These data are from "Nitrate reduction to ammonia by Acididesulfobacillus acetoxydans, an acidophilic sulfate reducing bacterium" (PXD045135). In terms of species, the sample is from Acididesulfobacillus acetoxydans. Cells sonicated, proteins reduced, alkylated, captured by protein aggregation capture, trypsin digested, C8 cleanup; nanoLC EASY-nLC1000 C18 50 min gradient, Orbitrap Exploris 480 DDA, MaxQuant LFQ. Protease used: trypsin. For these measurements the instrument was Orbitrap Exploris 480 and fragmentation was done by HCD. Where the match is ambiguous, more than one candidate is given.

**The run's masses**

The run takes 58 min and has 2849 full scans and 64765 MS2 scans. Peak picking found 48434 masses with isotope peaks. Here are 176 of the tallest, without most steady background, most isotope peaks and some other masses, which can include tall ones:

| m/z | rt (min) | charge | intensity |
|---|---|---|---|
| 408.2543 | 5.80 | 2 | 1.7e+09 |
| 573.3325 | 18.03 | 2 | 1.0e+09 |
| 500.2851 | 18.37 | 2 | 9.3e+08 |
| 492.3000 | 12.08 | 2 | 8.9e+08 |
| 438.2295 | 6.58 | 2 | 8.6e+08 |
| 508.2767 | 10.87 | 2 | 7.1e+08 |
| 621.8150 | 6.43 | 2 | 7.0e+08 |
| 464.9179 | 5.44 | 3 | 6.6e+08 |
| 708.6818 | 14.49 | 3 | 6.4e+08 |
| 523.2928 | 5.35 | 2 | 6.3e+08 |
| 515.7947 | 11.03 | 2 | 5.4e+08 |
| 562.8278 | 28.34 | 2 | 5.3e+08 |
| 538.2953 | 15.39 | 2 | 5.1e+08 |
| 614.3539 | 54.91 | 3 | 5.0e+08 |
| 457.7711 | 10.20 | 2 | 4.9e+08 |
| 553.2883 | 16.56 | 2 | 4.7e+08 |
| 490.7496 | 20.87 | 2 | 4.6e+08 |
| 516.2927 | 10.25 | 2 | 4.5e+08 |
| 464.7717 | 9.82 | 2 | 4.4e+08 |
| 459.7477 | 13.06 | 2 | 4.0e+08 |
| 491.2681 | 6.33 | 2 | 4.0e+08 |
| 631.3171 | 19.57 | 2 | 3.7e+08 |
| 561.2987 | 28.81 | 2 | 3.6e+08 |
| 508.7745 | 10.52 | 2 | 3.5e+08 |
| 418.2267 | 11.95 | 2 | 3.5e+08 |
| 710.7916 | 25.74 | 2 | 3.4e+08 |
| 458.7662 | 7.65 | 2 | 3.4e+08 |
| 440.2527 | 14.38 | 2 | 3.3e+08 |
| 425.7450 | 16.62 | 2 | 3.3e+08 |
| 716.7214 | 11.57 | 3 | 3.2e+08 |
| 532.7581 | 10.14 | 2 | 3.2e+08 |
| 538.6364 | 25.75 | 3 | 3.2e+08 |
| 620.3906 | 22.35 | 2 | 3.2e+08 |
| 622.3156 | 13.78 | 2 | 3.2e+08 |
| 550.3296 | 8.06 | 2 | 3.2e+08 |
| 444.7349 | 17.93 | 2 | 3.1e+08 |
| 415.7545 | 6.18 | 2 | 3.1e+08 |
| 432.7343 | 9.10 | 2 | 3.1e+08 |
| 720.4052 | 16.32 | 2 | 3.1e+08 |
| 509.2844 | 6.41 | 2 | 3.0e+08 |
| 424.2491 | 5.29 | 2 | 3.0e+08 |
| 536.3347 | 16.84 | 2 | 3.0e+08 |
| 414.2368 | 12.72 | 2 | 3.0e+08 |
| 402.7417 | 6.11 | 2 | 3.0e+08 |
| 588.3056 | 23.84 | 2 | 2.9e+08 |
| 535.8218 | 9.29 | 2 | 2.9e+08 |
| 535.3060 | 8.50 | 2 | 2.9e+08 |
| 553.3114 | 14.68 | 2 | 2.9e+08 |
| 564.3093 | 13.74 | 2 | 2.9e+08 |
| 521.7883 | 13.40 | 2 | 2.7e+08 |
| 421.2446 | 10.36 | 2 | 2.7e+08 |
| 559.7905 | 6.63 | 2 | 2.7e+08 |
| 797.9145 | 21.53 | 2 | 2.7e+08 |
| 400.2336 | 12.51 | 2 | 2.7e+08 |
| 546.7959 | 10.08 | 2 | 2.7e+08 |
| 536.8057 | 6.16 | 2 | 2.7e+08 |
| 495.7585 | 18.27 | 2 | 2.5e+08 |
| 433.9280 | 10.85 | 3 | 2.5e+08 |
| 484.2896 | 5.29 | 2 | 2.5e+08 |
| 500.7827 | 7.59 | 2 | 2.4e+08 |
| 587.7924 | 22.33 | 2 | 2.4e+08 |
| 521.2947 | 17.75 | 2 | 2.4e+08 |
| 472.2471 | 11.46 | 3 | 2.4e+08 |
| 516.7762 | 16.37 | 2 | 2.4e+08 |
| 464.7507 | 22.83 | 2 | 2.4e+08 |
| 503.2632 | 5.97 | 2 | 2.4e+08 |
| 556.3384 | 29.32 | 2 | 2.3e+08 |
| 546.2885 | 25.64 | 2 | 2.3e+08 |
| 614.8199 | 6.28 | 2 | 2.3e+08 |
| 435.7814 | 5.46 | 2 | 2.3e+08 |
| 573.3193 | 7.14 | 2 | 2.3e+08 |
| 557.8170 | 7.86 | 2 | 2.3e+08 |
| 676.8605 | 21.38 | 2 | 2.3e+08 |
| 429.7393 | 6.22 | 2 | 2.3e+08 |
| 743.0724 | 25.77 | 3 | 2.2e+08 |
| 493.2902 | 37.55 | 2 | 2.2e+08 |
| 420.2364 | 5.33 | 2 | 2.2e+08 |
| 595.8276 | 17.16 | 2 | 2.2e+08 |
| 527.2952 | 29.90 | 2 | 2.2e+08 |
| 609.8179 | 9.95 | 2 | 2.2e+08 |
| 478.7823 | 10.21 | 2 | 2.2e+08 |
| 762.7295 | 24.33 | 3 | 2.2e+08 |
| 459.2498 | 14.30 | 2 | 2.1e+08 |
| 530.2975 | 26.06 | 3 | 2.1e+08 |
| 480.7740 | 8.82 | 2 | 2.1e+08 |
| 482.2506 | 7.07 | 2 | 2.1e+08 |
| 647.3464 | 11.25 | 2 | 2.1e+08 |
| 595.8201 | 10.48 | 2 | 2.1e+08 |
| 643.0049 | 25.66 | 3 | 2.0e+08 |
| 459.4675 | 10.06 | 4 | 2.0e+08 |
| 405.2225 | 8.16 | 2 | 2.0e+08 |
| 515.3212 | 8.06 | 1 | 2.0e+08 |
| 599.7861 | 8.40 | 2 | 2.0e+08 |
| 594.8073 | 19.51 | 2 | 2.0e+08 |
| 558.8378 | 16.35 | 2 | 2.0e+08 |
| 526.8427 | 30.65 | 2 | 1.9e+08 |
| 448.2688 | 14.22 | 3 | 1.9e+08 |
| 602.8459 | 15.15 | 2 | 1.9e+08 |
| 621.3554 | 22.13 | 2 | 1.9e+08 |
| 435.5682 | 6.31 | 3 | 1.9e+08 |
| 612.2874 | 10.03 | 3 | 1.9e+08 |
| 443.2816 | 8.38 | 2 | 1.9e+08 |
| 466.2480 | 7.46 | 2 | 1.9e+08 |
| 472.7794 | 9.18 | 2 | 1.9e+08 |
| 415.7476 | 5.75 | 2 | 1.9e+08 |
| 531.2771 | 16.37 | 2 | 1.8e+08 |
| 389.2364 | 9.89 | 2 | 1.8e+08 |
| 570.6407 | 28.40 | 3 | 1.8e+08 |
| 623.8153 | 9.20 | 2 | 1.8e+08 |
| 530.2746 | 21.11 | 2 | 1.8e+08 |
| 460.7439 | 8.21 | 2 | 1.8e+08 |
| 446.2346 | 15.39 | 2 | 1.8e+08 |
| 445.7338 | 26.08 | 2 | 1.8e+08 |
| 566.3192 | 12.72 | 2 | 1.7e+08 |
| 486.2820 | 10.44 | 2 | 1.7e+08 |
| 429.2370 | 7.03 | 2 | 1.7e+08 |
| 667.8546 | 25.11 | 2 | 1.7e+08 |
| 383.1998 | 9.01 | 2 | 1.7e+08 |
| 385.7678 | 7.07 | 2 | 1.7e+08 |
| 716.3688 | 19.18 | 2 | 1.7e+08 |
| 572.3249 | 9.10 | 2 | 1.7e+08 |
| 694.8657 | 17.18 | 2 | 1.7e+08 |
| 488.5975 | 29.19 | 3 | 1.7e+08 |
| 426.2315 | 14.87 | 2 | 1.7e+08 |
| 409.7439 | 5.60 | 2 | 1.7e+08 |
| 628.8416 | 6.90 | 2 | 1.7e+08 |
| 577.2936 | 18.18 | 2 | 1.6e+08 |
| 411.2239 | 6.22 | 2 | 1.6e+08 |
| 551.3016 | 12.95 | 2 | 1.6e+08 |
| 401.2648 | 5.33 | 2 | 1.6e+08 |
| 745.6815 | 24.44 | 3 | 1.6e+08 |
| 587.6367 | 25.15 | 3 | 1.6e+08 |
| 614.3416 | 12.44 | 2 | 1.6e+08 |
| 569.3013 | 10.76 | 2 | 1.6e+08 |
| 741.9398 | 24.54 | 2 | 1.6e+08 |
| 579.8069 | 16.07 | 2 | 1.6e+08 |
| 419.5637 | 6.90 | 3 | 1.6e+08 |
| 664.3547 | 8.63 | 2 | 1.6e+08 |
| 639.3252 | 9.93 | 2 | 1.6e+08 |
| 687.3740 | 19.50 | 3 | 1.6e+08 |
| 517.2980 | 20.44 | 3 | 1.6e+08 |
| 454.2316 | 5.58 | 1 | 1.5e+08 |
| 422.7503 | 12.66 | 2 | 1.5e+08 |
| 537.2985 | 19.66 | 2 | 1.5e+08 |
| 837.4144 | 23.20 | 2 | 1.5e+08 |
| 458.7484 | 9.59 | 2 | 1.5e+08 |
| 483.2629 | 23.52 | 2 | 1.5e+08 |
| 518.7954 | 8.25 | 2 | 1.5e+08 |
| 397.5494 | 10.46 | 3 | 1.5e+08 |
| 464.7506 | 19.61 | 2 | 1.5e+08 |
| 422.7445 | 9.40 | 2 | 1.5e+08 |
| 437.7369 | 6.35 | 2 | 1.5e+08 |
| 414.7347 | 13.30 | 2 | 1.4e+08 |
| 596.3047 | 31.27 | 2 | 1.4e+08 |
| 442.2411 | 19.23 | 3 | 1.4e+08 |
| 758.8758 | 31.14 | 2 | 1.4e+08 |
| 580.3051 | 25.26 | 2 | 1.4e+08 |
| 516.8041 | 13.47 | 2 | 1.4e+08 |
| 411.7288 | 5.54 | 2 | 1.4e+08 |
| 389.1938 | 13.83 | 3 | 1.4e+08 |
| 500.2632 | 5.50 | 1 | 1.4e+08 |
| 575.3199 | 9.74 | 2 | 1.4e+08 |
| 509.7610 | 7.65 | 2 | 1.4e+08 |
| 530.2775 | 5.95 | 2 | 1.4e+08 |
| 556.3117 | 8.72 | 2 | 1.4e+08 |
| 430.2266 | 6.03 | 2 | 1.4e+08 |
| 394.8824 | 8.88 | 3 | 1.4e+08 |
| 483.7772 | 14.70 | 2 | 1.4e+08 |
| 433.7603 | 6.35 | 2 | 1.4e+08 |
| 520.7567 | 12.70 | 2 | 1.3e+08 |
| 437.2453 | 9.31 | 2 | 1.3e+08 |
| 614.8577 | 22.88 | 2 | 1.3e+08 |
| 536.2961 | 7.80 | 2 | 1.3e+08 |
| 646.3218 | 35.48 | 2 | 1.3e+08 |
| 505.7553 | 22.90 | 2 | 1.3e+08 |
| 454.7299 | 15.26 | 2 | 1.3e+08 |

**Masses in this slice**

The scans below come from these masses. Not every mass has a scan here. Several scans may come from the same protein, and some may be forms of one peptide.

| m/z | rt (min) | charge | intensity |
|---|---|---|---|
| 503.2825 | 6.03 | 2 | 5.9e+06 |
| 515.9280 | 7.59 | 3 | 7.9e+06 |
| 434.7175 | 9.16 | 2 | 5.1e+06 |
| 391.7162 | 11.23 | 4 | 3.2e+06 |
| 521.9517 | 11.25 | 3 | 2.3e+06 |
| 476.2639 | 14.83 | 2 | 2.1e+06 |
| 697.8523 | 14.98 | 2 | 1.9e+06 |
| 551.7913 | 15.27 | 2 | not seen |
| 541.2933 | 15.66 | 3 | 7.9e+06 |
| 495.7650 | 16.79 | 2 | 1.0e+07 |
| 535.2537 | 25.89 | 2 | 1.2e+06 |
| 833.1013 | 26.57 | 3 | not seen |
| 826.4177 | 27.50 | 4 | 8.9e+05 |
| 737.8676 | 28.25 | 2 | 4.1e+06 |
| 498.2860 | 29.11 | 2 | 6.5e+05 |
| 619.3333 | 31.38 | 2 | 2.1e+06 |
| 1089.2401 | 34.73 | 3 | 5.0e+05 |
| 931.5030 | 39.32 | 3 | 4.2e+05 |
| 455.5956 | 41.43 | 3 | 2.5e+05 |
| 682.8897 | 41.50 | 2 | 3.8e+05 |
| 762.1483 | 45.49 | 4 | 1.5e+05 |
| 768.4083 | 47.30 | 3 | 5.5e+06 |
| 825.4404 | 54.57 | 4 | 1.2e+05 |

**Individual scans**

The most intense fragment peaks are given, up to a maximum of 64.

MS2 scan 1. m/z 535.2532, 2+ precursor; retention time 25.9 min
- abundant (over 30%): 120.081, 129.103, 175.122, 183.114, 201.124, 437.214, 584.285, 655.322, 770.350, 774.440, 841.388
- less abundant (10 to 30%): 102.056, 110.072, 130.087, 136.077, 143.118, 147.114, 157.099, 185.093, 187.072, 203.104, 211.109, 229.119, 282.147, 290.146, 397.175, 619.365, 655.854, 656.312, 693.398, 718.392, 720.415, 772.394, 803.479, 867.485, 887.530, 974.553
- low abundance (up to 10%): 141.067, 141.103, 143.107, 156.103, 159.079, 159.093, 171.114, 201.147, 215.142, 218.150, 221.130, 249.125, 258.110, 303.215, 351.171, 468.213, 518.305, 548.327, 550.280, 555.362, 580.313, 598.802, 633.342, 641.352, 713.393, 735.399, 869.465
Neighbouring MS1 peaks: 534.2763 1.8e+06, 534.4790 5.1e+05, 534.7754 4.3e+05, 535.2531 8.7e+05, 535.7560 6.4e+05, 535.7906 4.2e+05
Potential peptides:
* EVADAFFDR	0.99
Source protein: 4Fe4S-binding SPASM domain protein (DEACI_2036, A0A8S0WGU8)
Explained peaks: 102.056 [a1]; 120.081 [immonium F]; 143.118 [int. VA-28]; 159.079 [int. AD-28]; 171.114 [int. VA]; 175.122 [y1]; 187.072 [int. AD]; 201.124 [a2]; 211.109 [b2-18]; 229.119 [b2]; 258.110 [int. ADA]; 282.147 [b3-18]; 290.146 [y2]; 397.175 [b4-18]; 437.214 [y3]; 468.213 [b5-18]; 584.285 [y4]; 655.322 [y5]; 770.350 [y6]; 841.388 [y7]

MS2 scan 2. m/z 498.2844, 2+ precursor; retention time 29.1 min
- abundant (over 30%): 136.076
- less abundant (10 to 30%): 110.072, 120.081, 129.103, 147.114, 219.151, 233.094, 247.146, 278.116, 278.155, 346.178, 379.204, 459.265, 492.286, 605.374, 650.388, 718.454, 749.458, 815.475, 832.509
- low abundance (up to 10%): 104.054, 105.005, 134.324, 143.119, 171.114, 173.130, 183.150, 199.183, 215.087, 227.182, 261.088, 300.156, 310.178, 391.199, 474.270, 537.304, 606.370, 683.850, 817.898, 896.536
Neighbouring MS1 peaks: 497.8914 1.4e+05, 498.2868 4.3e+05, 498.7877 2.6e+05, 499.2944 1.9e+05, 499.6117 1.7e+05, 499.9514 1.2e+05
Potential peptides:
* YNLLLTMK	0.99
Source protein: 4Fe4S-binding SPASM domain protein (DEACI_2036, A0A8S0WGU8)
Explained peaks: 104.054 [immonium M]; 129.103 [y1-18]; 136.076 [immonium Y]; 147.114 [y1]; 261.088 [b2-17]; 278.116 [b2]; 278.155 [y2]; 379.204 [y3]; 391.199 [b3]; 459.265 [int. LLTM]; 492.286 [y4]; 605.374 [y5]; 718.454 [y6]; 815.475 [y7-17]; 832.509 [y7]

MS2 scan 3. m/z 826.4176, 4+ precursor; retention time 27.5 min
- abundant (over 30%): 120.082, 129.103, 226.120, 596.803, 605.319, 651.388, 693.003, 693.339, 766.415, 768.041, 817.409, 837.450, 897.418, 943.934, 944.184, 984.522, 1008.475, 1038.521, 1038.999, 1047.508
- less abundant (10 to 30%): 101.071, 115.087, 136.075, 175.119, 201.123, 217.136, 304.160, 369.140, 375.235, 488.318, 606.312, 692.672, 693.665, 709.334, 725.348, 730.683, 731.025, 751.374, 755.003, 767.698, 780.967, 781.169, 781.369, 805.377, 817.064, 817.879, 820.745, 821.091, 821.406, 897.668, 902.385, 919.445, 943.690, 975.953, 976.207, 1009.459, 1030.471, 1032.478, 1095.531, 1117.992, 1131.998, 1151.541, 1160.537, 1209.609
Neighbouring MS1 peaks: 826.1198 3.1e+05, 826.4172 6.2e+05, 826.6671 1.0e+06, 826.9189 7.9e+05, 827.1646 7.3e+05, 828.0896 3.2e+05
Potential peptides:
* QQEYEKLQEIKKDGSSSDPQFADYLLSR	0.90
Source protein: 4Fe4S-binding SPASM domain protein (DEACI_2036, A0A8S0WGU8)
Explained peaks: 101.071 [a1]; 120.082 [immonium F]; 136.075 [immonium Y]; 175.119 [y1]; 201.123 [int. LS]; 226.120 [int. PQ]; 369.140 [b3-17]; 375.235 [y3]; 488.318 [y4]; 596.803 [y10-17^2]; 605.319 [y10^2]; 651.388 [y5]; 731.025 [b19^3]; 766.415 [y6]; 837.450 [y7]; 919.445 [b7]; 984.522 [y8]; 1030.471 [b8-17]; 1038.999 [b18-17^2]; 1047.508 [b8]; 1095.531 [y9-17]; 1151.541 [b20-17^2]; 1209.609 [y10]

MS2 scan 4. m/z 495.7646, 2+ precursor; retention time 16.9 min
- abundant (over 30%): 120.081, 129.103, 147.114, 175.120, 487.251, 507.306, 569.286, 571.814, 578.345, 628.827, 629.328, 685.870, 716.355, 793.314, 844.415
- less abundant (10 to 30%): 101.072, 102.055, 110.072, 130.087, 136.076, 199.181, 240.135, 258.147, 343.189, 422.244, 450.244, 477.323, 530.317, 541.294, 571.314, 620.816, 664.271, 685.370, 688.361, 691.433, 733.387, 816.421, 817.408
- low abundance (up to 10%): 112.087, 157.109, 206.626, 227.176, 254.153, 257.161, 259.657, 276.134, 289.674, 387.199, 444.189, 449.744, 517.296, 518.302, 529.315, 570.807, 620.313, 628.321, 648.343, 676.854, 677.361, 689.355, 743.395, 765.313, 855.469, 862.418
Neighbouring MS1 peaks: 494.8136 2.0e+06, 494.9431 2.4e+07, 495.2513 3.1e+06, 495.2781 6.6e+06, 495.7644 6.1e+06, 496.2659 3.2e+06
Potential peptides:
* RWPEFQK	0.90
Source protein: 4Fe4S-binding SPASM domain protein (DEACI_2036, A0A8S0WGU8)
Explained peaks: 101.072 [immonium Q]; 102.055 [immonium E]; 112.087 [immonium R-17]; 120.081 [immonium F]; 129.103 [y1-18]; 130.087 [y1-17]; 147.114 [y1]; 257.161 [y2-18]; 258.147 [y2-17]; 343.189 [b2]; 422.244 [y3]; 487.251 [precursor-17^2]; 541.294 [a4]; 569.286 [b4]; 648.343 [y5]; 688.361 [a5]; 716.355 [b5]; 816.421 [a6]; 844.415 [b6]
Probably mixed in: GRDDYGELAGFKR [z=3] - 175.120 [y1]; 444.189 [b4]; 507.306 [y4]; 578.345 [y5]; 664.271 [b6]; 691.433 [y6]; 793.314 [b7]

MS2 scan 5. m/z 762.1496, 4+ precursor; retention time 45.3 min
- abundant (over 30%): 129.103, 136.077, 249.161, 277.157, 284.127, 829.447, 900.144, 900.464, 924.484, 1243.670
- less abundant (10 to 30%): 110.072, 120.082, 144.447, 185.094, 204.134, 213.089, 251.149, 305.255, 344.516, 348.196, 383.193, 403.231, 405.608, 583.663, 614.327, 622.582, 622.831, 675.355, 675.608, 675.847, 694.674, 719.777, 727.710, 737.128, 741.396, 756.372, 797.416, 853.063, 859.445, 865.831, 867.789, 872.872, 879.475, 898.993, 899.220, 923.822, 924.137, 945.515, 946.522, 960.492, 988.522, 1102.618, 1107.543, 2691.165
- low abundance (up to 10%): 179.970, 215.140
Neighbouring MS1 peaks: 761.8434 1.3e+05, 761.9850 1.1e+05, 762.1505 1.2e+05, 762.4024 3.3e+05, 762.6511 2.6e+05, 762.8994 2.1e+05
Potential peptides:
* LYAPDPADVEWAKGVVKVFEEEGIAQGK	0.90
Source protein: Citrate lyase beta subunit-like (DEACI_2824, A0A8S0XZ75)
Explained peaks: 120.082 [immonium F]; 129.103 [y1-18]; 136.077 [immonium Y]; 185.094 [int. PD-28]; 204.134 [y2]; 213.089 [int. PD]; 249.161 [a2]; 277.157 [b2]; 284.127 [int. APD]; 348.196 [b3]; 403.231 [y4]; 675.355 [y25^4]; 675.608 [y25^4 13C]; 829.447 [y23^3]; 867.789 [y24^3]; 900.144 [y25^3]; 923.822 [y26^3]; 960.492 [y9]; 1107.543 [y10]; 1243.670 [y23^2]

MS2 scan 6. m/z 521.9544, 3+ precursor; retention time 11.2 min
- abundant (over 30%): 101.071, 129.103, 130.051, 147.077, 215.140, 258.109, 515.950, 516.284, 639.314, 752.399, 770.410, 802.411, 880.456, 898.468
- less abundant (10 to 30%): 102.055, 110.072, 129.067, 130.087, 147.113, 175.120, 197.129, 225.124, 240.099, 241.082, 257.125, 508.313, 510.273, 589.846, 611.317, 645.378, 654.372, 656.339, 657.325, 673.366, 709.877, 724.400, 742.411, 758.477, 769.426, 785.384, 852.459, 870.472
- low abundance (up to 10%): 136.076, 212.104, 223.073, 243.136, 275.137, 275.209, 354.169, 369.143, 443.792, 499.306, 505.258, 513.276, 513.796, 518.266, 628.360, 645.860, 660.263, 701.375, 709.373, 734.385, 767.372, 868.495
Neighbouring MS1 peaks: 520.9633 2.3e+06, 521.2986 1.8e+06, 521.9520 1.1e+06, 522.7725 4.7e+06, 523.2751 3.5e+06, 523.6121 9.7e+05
Potential peptides:
* QQEYEKLQEIKK	0.99
Source protein: 4Fe4S-binding SPASM domain protein (DEACI_2036, A0A8S0WGU8)
Explained peaks: 101.071 [a1]; 102.055 [immonium E]; 129.103 [y1-18]; 130.087 [y1-17]; 136.076 [immonium Y]; 147.113 [y1]; 240.099 [b2-17]; 257.125 [b2]; 275.209 [y2]; 369.143 [b3-17]; 443.792 [y7^2]; 499.306 [y8-18^2]; 508.313 [y8^2]; 515.950 [precursor-18^3]; 516.284 [precursor-18^3 13C]; 589.846 [y9^2]; 645.860 [y10-17^2]; 654.372 [y10^2]; 660.263 [b5-18]; 709.373 [b11^2]; 709.877 [y11-17^2]; 758.477 [y6]

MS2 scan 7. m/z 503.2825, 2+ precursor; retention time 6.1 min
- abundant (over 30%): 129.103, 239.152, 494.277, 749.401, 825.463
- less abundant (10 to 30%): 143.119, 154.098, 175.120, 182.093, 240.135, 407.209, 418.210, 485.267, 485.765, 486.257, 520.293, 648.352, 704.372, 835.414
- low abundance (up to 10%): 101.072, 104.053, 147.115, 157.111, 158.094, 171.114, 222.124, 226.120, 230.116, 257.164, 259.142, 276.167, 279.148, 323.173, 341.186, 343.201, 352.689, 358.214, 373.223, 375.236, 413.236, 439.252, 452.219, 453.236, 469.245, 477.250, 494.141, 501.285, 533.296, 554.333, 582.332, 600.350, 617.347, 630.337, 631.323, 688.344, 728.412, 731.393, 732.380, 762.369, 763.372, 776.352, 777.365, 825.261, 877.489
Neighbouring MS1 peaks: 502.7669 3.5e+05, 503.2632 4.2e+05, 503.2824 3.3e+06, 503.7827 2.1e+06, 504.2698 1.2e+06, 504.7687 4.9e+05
Potential peptides:
* QKTQLMTR	0.99
Source protein: 4Fe4S-binding SPASM domain protein (DEACI_2036, A0A8S0WGU8)
Explained peaks: 101.072 [a1]; 104.053 [immonium M]; 157.111 [y1-18]; 158.094 [y1-17]; 175.120 [y1]; 230.116 [int. TQ]; 239.152 [b2-18]; 240.135 [b2-17]; 257.164 [b2]; 259.142 [y2-17]; 276.167 [y2]; 341.186 [b3-17]; 343.201 [int. TQL]; 358.214 [b3]; 407.209 [y3]; 439.252 [y7^2]; 469.245 [b4-17]; 494.277 [precursor-18^2]; 520.293 [y4]; 582.332 [b5-17]; 630.337 [y5-18]; 631.323 [y5-17]; 648.352 [y5]; 731.393 [y6-18]; 732.380 [y6-17]; 749.401 [y6]; 877.489 [y7]

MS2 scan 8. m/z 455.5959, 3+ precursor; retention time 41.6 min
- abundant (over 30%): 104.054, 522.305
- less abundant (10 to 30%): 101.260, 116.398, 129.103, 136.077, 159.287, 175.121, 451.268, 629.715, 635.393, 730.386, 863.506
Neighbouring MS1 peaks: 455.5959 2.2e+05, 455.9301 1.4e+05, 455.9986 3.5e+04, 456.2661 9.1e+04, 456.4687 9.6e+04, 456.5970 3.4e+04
Potential peptides:
* MEIKDILAYLR	0.99
Source protein: ATP-dependent DNA helicase PcrA (DEACI_2843, A0A8S0W4G3)
Explained peaks: 104.054 [immonium M]; 136.077 [immonium Y]; 175.121 [y1]; 451.268 [y3]; 522.305 [y4]; 635.393 [y5]; 730.386 [b6]; 863.506 [y7]

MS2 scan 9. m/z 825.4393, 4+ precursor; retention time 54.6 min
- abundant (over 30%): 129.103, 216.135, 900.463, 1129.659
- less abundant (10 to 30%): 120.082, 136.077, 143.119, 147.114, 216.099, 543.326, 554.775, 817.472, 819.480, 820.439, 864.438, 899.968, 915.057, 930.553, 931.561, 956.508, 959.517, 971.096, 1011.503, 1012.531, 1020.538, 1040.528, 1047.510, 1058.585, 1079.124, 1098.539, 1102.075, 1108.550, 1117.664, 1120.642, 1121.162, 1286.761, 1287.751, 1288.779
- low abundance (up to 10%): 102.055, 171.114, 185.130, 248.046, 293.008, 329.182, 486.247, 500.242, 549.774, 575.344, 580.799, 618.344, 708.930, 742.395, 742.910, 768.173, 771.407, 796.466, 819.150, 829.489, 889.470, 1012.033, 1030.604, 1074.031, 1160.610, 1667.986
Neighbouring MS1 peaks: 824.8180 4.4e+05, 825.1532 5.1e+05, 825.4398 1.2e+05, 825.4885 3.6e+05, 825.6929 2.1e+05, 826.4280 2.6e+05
Potential peptides:
* AVVDKSNFADLVQLAEDLEARGWLDLPASR	0.90
Source protein: 4Fe4S-binding SPASM domain protein (DEACI_2036, A0A8S0WGU8)
Explained peaks: 102.055 [immonium E]; 120.082 [immonium F]; 143.119 [a2]; 171.114 [b2]; 543.326 [y5]; 580.799 [b11^2]; 742.395 [y13^2]; 864.438 [y15^2]; 899.968 [y16^2]; 900.463 [y24^3]; 956.508 [y17^2]; 1012.033 [y18-17^2]; 1012.531 [y18-17^2 13C]; 1020.538 [y18^2]; 1047.510 [b10]; 1160.610 [b11]
Probably mixed in: SKTSEIIEAVKGLSVLELSELVK [z=3] - 147.114 [y1]; 216.135 [b2]; 575.344 [y5]; 817.472 [y7]; 930.553 [y8]; 1286.761 [y12]

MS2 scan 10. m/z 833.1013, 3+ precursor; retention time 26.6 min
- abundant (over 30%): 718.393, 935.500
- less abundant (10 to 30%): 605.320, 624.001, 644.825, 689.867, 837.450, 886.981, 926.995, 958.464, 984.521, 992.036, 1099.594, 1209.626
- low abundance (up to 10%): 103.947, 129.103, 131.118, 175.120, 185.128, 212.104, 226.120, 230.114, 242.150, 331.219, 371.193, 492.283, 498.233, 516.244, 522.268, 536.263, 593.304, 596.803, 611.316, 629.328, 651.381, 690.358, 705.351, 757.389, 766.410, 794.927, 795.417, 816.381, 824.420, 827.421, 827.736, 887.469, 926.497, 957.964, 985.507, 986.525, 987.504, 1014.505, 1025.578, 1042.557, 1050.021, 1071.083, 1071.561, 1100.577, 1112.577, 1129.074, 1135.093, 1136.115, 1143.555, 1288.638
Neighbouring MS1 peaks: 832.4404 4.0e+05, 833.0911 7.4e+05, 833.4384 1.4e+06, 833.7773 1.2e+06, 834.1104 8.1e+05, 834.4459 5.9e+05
Against scan 3, the neutral mass is about 805.36 Da lighter. The peaks in common include scan 3's y1, y5, y6, y7, y8, y10 and y10^2. Moved by the same mass: that scan's b8 to 242.150 (b2 here).
Potential peptides:
* LQEIKKDGSSSDPQFADYLLSR	0.90
Source protein: 4Fe4S-binding SPASM domain protein (DEACI_2036, A0A8S0WGU8)
Explained peaks: 175.120 [y1]; 242.150 [b2]; 371.193 [b3]; 596.803 [y10-17^2]; 605.320 [y10^2]; 644.825 [b12^2]; 651.381 [y5]; 757.389 [b14^2]; 766.410 [y6]; 827.421 [precursor-17^3]; 837.450 [y7]; 984.521 [y8]; 1112.577 [y9]; 1209.626 [y10]; 1288.638 [b12]

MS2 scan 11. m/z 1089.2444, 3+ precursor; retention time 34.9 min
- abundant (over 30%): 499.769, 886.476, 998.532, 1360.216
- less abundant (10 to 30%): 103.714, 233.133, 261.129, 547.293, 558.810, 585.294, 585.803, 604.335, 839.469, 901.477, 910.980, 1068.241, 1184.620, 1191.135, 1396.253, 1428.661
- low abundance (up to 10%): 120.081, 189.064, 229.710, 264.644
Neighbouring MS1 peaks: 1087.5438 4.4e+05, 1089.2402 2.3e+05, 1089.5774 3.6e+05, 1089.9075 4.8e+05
Potential peptides:
* M[Oxidation]ISKAPEIPADIITLDLEDSVPPAEKETAR	0.90
Source protein: Citrate lyase beta subunit-like (DEACI_2824, A0A8S0XZ75)
Explained peaks: 233.133 [a2]; 261.129 [b2]; 499.769 [y9^2]; 547.293 [b5]; 585.294 [b11^2]; 604.335 [y5]; 886.476 [b8]; 901.477 [y8]; 910.980 [b17-17^2]; 998.532 [y9]; 1184.620 [y11]; 1360.216 [y25^2]

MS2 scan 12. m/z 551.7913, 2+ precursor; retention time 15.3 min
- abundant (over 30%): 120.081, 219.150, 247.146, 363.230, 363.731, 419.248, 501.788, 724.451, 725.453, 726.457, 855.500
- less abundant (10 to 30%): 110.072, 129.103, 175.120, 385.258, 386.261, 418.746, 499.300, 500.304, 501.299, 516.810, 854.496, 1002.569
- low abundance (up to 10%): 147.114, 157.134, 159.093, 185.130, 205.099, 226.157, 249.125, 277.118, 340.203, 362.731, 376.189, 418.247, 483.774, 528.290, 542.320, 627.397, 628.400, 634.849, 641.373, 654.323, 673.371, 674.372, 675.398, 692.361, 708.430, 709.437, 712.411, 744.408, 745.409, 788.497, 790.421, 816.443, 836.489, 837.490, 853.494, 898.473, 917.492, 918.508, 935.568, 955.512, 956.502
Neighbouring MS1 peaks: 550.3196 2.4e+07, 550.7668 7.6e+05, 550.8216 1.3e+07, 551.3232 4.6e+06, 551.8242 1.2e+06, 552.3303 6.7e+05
Potential peptides:
* FGGEALNAAPR	0.70
Source protein: 4Fe4S-binding SPASM domain protein (DEACI_2036, A0A8S0WGU8), if the peptide is right
Explained peaks: 120.081 [immonium F]; 175.120 [y1]; 205.099 [b2]; 528.290 [y5]; 641.373 [y6]; 712.411 [y7]; 898.473 [y9]; 955.512 [y10]

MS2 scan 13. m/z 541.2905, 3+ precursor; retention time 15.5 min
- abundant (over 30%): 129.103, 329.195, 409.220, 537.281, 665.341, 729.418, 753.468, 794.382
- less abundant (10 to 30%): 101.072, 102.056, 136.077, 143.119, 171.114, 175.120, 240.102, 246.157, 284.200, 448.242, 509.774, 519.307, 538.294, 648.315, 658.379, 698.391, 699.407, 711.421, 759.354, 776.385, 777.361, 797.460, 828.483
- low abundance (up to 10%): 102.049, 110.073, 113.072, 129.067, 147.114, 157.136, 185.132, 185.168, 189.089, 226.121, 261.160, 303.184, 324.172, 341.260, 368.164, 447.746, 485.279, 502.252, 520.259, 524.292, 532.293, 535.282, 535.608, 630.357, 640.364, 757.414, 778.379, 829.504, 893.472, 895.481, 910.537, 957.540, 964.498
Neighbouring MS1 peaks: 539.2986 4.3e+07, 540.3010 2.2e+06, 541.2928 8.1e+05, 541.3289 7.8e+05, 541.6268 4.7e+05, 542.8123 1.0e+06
Potential peptides:
* VKLTSEAVEQQYAR	0.98
Source protein: Citrate lyase beta subunit-like (DEACI_2824, A0A8S0XZ75)
Explained peaks: 101.072 [immonium Q]; 102.056 [immonium E]; 136.077 [immonium Y]; 175.120 [y1]; 246.157 [y2]; 341.260 [b3]; 409.220 [y3]; 520.259 [y4-17]; 535.282 [precursor-18^3]; 537.281 [y4]; 640.364 [b6-18]; 648.315 [y5-17]; 658.379 [b6]; 665.341 [y5]; 729.418 [b7]; 776.385 [y6-18]; 777.361 [y6-17]; 794.382 [y6]; 828.483 [b8]; 957.540 [b9]; 964.498 [y8]

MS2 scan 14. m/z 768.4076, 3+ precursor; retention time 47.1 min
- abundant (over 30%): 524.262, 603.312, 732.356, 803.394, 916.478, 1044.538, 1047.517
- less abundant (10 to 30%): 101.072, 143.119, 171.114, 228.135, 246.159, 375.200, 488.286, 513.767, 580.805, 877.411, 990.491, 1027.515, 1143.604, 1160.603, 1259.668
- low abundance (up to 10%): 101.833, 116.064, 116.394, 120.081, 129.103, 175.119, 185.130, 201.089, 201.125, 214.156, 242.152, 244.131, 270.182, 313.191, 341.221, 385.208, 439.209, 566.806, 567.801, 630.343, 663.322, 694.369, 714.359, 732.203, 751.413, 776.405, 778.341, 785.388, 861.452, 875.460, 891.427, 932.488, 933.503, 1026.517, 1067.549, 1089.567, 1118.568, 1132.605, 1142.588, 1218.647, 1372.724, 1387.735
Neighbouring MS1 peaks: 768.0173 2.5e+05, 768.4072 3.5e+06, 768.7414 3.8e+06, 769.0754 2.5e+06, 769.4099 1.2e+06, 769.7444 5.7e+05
Compared with scan 9, this peptide measures about 995.53 Da lighter. The peaks in common include that scan's b2, b10, b11 and b11^2.
Potential peptides:
* AVVDKSNFADLVQLAEDLEAR	0.99
Source protein: 4Fe4S-binding SPASM domain protein (DEACI_2036, A0A8S0WGU8)
Explained peaks: 101.072 [immonium Q]; 120.081 [immonium F]; 143.119 [a2]; 171.114 [b2]; 175.119 [y1]; 185.130 [int. LA]; 201.089 [int. AE]; 214.156 [int. QL-28]; 228.135 [int. VQ]; 242.152 [int. QL]; 244.131 [int. DK]; 246.159 [y2]; 270.182 [b3]; 313.191 [int. QLA]; 341.221 [int. LVQ]; 375.200 [y3]; 385.208 [b4]; 488.286 [y4]; 513.767 [y9-18^2]; 524.262 [b10^2]; 580.805 [b11^2]; 603.312 [y5]; 630.343 [b12^2]; 694.369 [b13^2]; 732.356 [y6]; 785.388 [y7-18]; 803.394 [y7]; 861.452 [b8]; 916.478 [y8]; 932.488 [b9]; 1026.517 [y9-18]; 1027.515 [y9-17]; 1044.538 [y9]; 1047.517 [b10]; 1132.605 [a11]; 1142.588 [b11-18]; 1143.604 [y10]; 1160.603 [b11]; 1259.668 [b12]; 1387.735 [b13]

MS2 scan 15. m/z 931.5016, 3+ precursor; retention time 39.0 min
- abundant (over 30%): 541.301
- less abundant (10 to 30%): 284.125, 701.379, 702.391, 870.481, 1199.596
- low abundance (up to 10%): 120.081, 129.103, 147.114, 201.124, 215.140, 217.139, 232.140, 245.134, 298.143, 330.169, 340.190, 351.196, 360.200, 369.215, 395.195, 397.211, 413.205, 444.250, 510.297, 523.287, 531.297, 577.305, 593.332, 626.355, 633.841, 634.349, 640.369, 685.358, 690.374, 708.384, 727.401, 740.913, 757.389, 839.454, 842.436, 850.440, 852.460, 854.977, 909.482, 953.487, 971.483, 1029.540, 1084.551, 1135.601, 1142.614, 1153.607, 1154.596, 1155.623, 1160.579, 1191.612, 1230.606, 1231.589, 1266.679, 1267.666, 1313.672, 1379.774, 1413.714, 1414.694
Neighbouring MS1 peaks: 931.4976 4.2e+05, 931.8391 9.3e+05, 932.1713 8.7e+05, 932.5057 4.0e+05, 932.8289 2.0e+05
Potential peptides:
* MISKAPEIPADIITLDLEDSVPPAEK	0.99
Source protein: Citrate lyase beta subunit-like (DEACI_2824, A0A8S0XZ75)
Explained peaks: 129.103 [y1-18]; 147.114 [y1]; 201.124 [int. IS]; 215.140 [int. IT]; 217.139 [a2]; 245.134 [b2]; 284.125 [int. PAD]; 298.143 [int. APE]; 330.169 [y3-17]; 340.190 [int. PEI]; 395.195 [int. PPAE]; 397.211 [int. IPAD]; 413.205 [y8-17^2]; 444.250 [y4]; 510.297 [int. PADII]; 523.287 [y5-18]; 531.297 [b5]; 541.301 [y5]; 577.305 [b11^2]; 633.841 [b12^2]; 634.349 [b12^2 13C]; 640.369 [y6]; 690.374 [b13^2]; 727.401 [y7]; 740.913 [b14^2]; 757.389 [b7]; 842.436 [y8]; 852.460 [b8-18]; 854.977 [b16^2]; 870.481 [b8]; 953.487 [y18-17^2]; 971.483 [y9]; 1084.551 [y10]; 1135.601 [b11-18]; 1153.607 [b11]; 1199.596 [y11]; 1266.679 [b12]; 1379.774 [b13]; 1413.714 [y13]

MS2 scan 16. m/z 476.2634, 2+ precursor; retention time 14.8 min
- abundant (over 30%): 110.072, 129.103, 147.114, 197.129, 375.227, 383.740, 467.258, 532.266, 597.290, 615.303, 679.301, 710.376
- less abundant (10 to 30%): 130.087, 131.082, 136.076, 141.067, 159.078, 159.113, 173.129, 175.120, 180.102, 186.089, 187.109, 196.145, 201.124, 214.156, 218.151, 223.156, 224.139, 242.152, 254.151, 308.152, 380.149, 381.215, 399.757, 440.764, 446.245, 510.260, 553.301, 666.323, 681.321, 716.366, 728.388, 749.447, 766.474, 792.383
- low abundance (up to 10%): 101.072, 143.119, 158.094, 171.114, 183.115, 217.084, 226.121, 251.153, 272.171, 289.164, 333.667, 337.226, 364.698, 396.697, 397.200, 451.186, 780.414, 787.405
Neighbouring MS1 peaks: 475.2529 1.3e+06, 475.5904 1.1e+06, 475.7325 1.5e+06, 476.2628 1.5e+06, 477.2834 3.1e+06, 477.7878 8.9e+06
Potential peptides:
* QLISEYAK	0.99
Source protein: ATP-dependent DNA helicase PcrA (DEACI_2843, A0A8S0W4G3)
Explained peaks: 101.072 [a1]; 129.103 [y1-18]; 130.087 [y1-17]; 136.076 [immonium Y]; 147.114 [y1]; 201.124 [y2-17]; 214.156 [a2]; 218.151 [y2]; 224.139 [b2-18]; 242.152 [b2]; 337.226 [b3-18]; 380.149 [int. SEY]; 381.215 [y3]; 451.186 [int. SEYA]; 467.258 [precursor-18^2]; 510.260 [y4]; 553.301 [b5-18]; 597.290 [y5]; 710.376 [y6]; 716.366 [b6-18]; 787.405 [b7-18]

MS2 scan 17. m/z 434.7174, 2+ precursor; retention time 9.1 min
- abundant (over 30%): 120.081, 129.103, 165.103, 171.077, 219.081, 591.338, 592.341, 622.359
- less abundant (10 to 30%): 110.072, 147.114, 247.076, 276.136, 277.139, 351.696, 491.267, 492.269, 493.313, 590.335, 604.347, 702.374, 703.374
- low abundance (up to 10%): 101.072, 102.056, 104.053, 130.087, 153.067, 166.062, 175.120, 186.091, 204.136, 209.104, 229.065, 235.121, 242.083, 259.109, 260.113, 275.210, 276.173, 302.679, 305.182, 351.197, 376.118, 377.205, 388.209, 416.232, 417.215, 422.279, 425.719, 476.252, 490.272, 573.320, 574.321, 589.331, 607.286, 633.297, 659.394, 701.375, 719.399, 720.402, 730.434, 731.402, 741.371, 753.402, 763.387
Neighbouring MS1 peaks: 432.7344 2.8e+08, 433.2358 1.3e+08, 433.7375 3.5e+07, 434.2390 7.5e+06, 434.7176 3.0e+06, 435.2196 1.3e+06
Potential peptides:
* DMEAFKK	0.99
Source protein: Citrate lyase beta subunit-like (DEACI_2824, A0A8S0XZ75)
Explained peaks: 102.056 [immonium E]; 104.053 [immonium M]; 120.081 [immonium F]; 129.103 [y1-18]; 130.087 [y1-17]; 147.114 [y1]; 219.081 [a2]; 229.065 [b2-18]; 247.076 [b2]; 275.210 [y2]; 302.679 [y5-18^2]; 376.118 [b3]; 377.205 [y6^2]; 422.279 [y3]; 476.252 [int. EAFK]; 493.313 [y4]; 604.347 [y5-18]; 622.359 [y5]; 753.402 [y6]

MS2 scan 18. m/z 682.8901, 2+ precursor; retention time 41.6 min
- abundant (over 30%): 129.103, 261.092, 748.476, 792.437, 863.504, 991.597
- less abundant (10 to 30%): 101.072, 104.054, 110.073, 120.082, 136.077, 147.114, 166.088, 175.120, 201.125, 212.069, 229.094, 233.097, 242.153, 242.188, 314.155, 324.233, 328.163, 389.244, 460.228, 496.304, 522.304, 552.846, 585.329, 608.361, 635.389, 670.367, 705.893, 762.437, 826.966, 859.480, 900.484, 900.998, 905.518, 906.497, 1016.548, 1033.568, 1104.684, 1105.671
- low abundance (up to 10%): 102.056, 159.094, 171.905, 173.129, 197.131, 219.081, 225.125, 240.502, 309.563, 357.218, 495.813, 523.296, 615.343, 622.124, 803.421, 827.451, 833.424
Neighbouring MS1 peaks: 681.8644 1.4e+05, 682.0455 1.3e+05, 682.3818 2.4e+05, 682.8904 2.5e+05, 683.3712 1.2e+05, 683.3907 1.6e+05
Same neutral mass as scan 8, in a different charge state and at about the same time. The peaks in common include that scan's y1, y4, y5 and y7.
Potential peptides:
* MEIKDILAYLR	0.99
Source protein: ATP-dependent DNA helicase PcrA (DEACI_2843, A0A8S0W4G3)
Explained peaks: 102.056 [immonium E]; 104.054 [immonium M]; 136.077 [immonium Y]; 175.120 [y1]; 233.097 [a2]; 242.188 [int. IK]; 261.092 [b2]; 357.218 [int. IKD]; 496.304 [y8^2]; 522.304 [y4]; 552.846 [y9^2]; 608.361 [y10-18^2]; 635.389 [y5]; 748.476 [y6]; 863.504 [y7]; 991.597 [y8]; 1104.684 [y9]

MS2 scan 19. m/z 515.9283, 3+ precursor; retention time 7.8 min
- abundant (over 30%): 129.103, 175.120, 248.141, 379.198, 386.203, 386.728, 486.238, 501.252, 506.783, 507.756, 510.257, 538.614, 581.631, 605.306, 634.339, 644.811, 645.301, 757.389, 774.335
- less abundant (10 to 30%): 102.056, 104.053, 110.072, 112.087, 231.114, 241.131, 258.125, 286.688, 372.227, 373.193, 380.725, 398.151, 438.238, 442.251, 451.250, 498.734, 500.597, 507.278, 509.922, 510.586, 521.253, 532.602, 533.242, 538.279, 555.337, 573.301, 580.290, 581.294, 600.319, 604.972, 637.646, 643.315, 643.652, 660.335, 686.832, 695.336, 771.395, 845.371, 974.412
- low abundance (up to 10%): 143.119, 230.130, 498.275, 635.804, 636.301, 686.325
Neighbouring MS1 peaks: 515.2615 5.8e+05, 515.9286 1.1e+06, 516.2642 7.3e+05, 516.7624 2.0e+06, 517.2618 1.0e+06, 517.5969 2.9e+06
Potential peptides:
* TREEEEAELQRR	0.99
Source protein: 4Fe4S-binding SPASM domain protein (DEACI_2036, A0A8S0WGU8)
Explained peaks: 102.056 [immonium E]; 112.087 [immonium R-17]; 175.120 [y1]; 241.131 [b2-17]; 286.688 [y4^2]; 386.728 [y6^2]; 442.251 [y3-17]; 451.250 [y7^2]; 509.922 [precursor-18^3]; 510.257 [precursor-17^3]; 555.337 [y4-17]; 580.290 [y9^2]; 635.804 [y10-18^2]; 636.301 [y10-17^2]; 644.811 [y10^2]; 645.301 [b5]; 686.325 [b11^2]; 686.832 [b11^2 13C]; 774.335 [b6]; 845.371 [b7]; 974.412 [b8]
Probably mixed in: QFPSGGSPQK [z=2] - 372.227 [y3]; 373.193 [b3]; 573.301 [y6]; 660.335 [y7]; 757.389 [y8]

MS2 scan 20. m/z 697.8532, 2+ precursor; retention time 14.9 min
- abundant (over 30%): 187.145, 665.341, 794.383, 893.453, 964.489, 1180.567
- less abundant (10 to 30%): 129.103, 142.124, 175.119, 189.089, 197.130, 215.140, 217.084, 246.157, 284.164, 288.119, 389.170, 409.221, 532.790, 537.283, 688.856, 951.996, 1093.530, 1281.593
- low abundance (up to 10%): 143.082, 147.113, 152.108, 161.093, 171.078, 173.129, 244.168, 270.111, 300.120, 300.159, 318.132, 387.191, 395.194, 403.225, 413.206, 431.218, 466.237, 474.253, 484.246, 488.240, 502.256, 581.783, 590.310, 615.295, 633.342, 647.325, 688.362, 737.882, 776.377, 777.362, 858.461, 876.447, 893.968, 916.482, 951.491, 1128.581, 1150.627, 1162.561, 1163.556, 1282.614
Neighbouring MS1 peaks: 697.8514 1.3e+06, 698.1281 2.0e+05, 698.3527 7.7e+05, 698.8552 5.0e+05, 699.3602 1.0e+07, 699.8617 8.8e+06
Relative to scan 13, the neutral mass is about 227.16 Da lighter. The peaks in common include that scan's y1, y2, y3, y4, y5, y6 and y8. Moved by the same mass: scan 13's b6 to 431.218 (b4 here), b7 to 502.256 (b5 here).
Potential peptides:
* LTSEAVEQQYAR	0.99
Source protein: Citrate lyase beta subunit-like (DEACI_2824, A0A8S0XZ75)
Explained peaks: 161.093 [int. TS-28]; 171.078 [int. TS-18]; 175.119 [y1]; 187.145 [a2]; 189.089 [int. TS]; 197.130 [b2-18]; 215.140 [b2]; 217.084 [int. SE]; 246.157 [y2]; 270.111 [int. SEA-18]; 284.164 [b3-18]; 288.119 [int. SEA]; 300.120 [int. TSE-18]; 300.159 [int. EAV]; 318.132 [int. TSE]; 387.191 [int. SEAV]; 389.170 [int. TSEA]; 409.221 [y3]; 413.206 [b4-18]; 431.218 [b4]; 484.246 [b5-18]; 502.256 [b5]; 537.283 [y4]; 581.783 [y10-18^2]; 665.341 [y5]; 776.377 [y6-18]; 777.362 [y6-17]; 794.383 [y6]; 893.453 [y7]; 964.489 [y8]; 1093.530 [y9]; 1162.561 [y10-18]; 1163.556 [y10-18 13C]; 1180.567 [y10]

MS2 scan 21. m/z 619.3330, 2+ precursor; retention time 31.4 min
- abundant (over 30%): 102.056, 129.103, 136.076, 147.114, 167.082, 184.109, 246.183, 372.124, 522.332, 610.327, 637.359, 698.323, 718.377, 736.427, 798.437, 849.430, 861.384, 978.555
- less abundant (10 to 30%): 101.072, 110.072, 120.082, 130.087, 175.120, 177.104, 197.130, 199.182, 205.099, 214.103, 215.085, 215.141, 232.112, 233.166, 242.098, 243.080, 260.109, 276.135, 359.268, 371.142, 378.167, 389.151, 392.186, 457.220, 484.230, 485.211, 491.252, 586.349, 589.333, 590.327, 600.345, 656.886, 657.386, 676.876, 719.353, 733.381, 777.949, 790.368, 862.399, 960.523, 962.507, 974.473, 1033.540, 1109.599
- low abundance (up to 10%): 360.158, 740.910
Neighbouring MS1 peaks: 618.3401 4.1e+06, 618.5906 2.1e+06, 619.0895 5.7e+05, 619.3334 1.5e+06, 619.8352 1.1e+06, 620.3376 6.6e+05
Potential peptides:
* QMEIVDYIVK	0.99
Source protein: 4Fe4S-binding SPASM domain protein (DEACI_2036, A0A8S0WGU8)
Explained peaks: 101.072 [a1]; 102.056 [immonium E]; 129.103 [y1-18]; 130.087 [y1-17]; 136.076 [immonium Y]; 147.114 [y1]; 232.112 [a2]; 242.098 [b2-18]; 243.080 [b2-17]; 246.183 [y2]; 260.109 [b2]; 359.268 [y3]; 371.142 [b3-18]; 372.124 [b3-17]; 378.167 [int. VDY]; 389.151 [b3]; 392.186 [int. DYI]; 484.230 [b4-18]; 485.211 [b4-17]; 491.252 [int. IVDY]; 522.332 [y4]; 610.327 [precursor-18^2]; 637.359 [y5]; 698.323 [b6-18]; 736.427 [y6]; 861.384 [b7-18]; 974.473 [b8-18]; 978.555 [y8]; 1109.599 [y9]
Probably mixed in: GFALMESVVER [z=2] - 175.120 [y1]; 205.099 [b2]; 276.135 [b3]; 589.333 [y5]; 718.377 [y6]; 962.507 [y8]; 1033.540 [y9]

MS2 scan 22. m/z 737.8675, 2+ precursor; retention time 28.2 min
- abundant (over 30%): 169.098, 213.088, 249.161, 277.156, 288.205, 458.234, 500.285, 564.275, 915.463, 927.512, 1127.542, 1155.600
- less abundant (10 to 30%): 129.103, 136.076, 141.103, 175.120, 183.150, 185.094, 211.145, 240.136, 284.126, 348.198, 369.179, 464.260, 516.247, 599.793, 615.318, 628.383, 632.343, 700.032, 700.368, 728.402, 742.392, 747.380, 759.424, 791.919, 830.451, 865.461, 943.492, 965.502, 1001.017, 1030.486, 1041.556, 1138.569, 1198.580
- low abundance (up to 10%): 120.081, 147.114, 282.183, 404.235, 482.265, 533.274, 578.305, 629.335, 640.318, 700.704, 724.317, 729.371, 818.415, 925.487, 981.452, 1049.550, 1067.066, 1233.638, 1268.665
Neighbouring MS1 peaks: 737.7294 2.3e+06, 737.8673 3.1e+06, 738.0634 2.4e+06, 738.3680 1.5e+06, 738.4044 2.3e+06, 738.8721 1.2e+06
Relative to scan 5, the neutral mass is about 1570.85 Da lighter. The peaks in common include that scan's b2 and b3. Moved by the same mass, divided by the ion's charge: that scan's y23^2 to 458.234 (y8^2 here).
Potential peptides:
* LYAPDPADVEWAK	0.99
Source protein: Citrate lyase beta subunit-like (DEACI_2824, A0A8S0XZ75)
Explained peaks: 129.103 [y1-18]; 136.076 [immonium Y]; 141.103 [int. AP-28]; 147.114 [y1]; 169.098 [int. AP]; 185.094 [int. PD-28]; 213.088 [int. PD]; 249.161 [a2]; 277.156 [b2]; 284.126 [int. APD]; 348.198 [b3]; 404.235 [y3]; 458.234 [y8^2]; 516.247 [y4-17]; 533.274 [y4]; 564.275 [y10^2]; 599.793 [y11^2]; 615.318 [y5-17]; 632.343 [y5]; 818.415 [y7]; 915.463 [y8]; 1030.486 [y9]; 1127.542 [y10]; 1198.580 [y11]
Probably mixed in: IPAAEFVNTINNPAMKPDIR [z=3] - 175.120 [y1]; 211.145 [b2]; 282.183 [b3]; 288.205 [y2]; 482.265 [b5]; 500.285 [y4]; 628.383 [y5]; 629.335 [b6]; 728.402 [b7]; 759.424 [y6]; 927.512 [y8]; 943.492 [b9]; 1041.556 [y9]; 1155.600 [y10]

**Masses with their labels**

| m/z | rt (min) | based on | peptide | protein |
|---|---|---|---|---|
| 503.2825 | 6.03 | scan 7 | QKTQLMTR | 4Fe4S-binding SPASM domain protein (A0A8S0WGU8) |
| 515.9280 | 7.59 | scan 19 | TREEEEAELQRR | 4Fe4S-binding SPASM domain protein (A0A8S0WGU8) |
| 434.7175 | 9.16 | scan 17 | DMEAFKK | Citrate lyase beta subunit-like (A0A8S0XZ75) |
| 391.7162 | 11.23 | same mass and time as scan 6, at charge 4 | QQEYEKLQEIKK | 4Fe4S-binding SPASM domain protein (A0A8S0WGU8) |
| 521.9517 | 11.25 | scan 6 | QQEYEKLQEIKK | 4Fe4S-binding SPASM domain protein (A0A8S0WGU8) |
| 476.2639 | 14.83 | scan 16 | QLISEYAK | ATP-dependent DNA helicase PcrA (A0A8S0W4G3) |
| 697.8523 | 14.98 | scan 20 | LTSEAVEQQYAR | Citrate lyase beta subunit-like (A0A8S0XZ75) |
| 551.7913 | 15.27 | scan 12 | FGGEALNAAPR (uncertain) | 4Fe4S-binding SPASM domain protein (A0A8S0WGU8), if the peptide is right |
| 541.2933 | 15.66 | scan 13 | VKLTSEAVEQQYAR | Citrate lyase beta subunit-like (A0A8S0XZ75) |
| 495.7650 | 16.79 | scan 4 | RWPEFQK | 4Fe4S-binding SPASM domain protein (A0A8S0WGU8) |
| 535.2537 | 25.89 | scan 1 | EVADAFFDR | 4Fe4S-binding SPASM domain protein (A0A8S0WGU8) |
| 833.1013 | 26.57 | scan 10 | LQEIKKDGSSSDPQFADYLLSR | 4Fe4S-binding SPASM domain protein (A0A8S0WGU8) |
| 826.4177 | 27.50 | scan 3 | QQEYEKLQEIKKDGSSSDPQFADYLLSR | 4Fe4S-binding SPASM domain protein (A0A8S0WGU8) |
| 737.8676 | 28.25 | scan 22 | LYAPDPADVEWAK | Citrate lyase beta subunit-like (A0A8S0XZ75) |
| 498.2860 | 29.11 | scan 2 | YNLLLTMK | 4Fe4S-binding SPASM domain protein (A0A8S0WGU8) |
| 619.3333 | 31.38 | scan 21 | QMEIVDYIVK | 4Fe4S-binding SPASM domain protein (A0A8S0WGU8) |
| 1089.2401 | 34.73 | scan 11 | M[Oxidation]ISKAPEIPADIITLDLEDSVPPAEKETAR | Citrate lyase beta subunit-like (A0A8S0XZ75) |
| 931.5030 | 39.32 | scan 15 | MISKAPEIPADIITLDLEDSVPPAEK | Citrate lyase beta subunit-like (A0A8S0XZ75) |
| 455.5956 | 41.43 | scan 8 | MEIKDILAYLR | ATP-dependent DNA helicase PcrA (A0A8S0W4G3) |
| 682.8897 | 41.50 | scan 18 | MEIKDILAYLR | ATP-dependent DNA helicase PcrA (A0A8S0W4G3) |
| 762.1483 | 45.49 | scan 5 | LYAPDPADVEWAKGVVKVFEEEGIAQGK | Citrate lyase beta subunit-like (A0A8S0XZ75) |
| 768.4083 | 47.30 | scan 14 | AVVDKSNFADLVQLAEDLEAR | 4Fe4S-binding SPASM domain protein (A0A8S0WGU8) |
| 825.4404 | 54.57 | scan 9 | AVVDKSNFADLVQLAEDLEARGWLDLPASR | 4Fe4S-binding SPASM domain protein (A0A8S0WGU8) |

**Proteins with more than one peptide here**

- Scans 1, 2, 3, 4, 6, 7, 9, 10, 14, 19 and 21: 11 peptides of 4Fe4S-binding SPASM domain protein (DEACI_2036, A0A8S0WGU8). These scans cover residues 6-13, 35-62, 68-85, 116-132, 158-167 and 245-274 of its 452 residues. Scan 12 may belong here too.
- Scans 5, 11, 13, 15, 17, 20 and 22: 7 peptides of Citrate lyase beta subunit-like (DEACI_2824, A0A8S0XZ75). These scans cover residues 17-46, 163-176, 200-206 and 233-260 of its 294 residues.
- Scans 8, 16 and 18: 2 peptides of ATP-dependent DNA helicase PcrA (DEACI_2843, A0A8S0W4G3). These scans cover residues 385-395 and 825-832 of its 836 residues.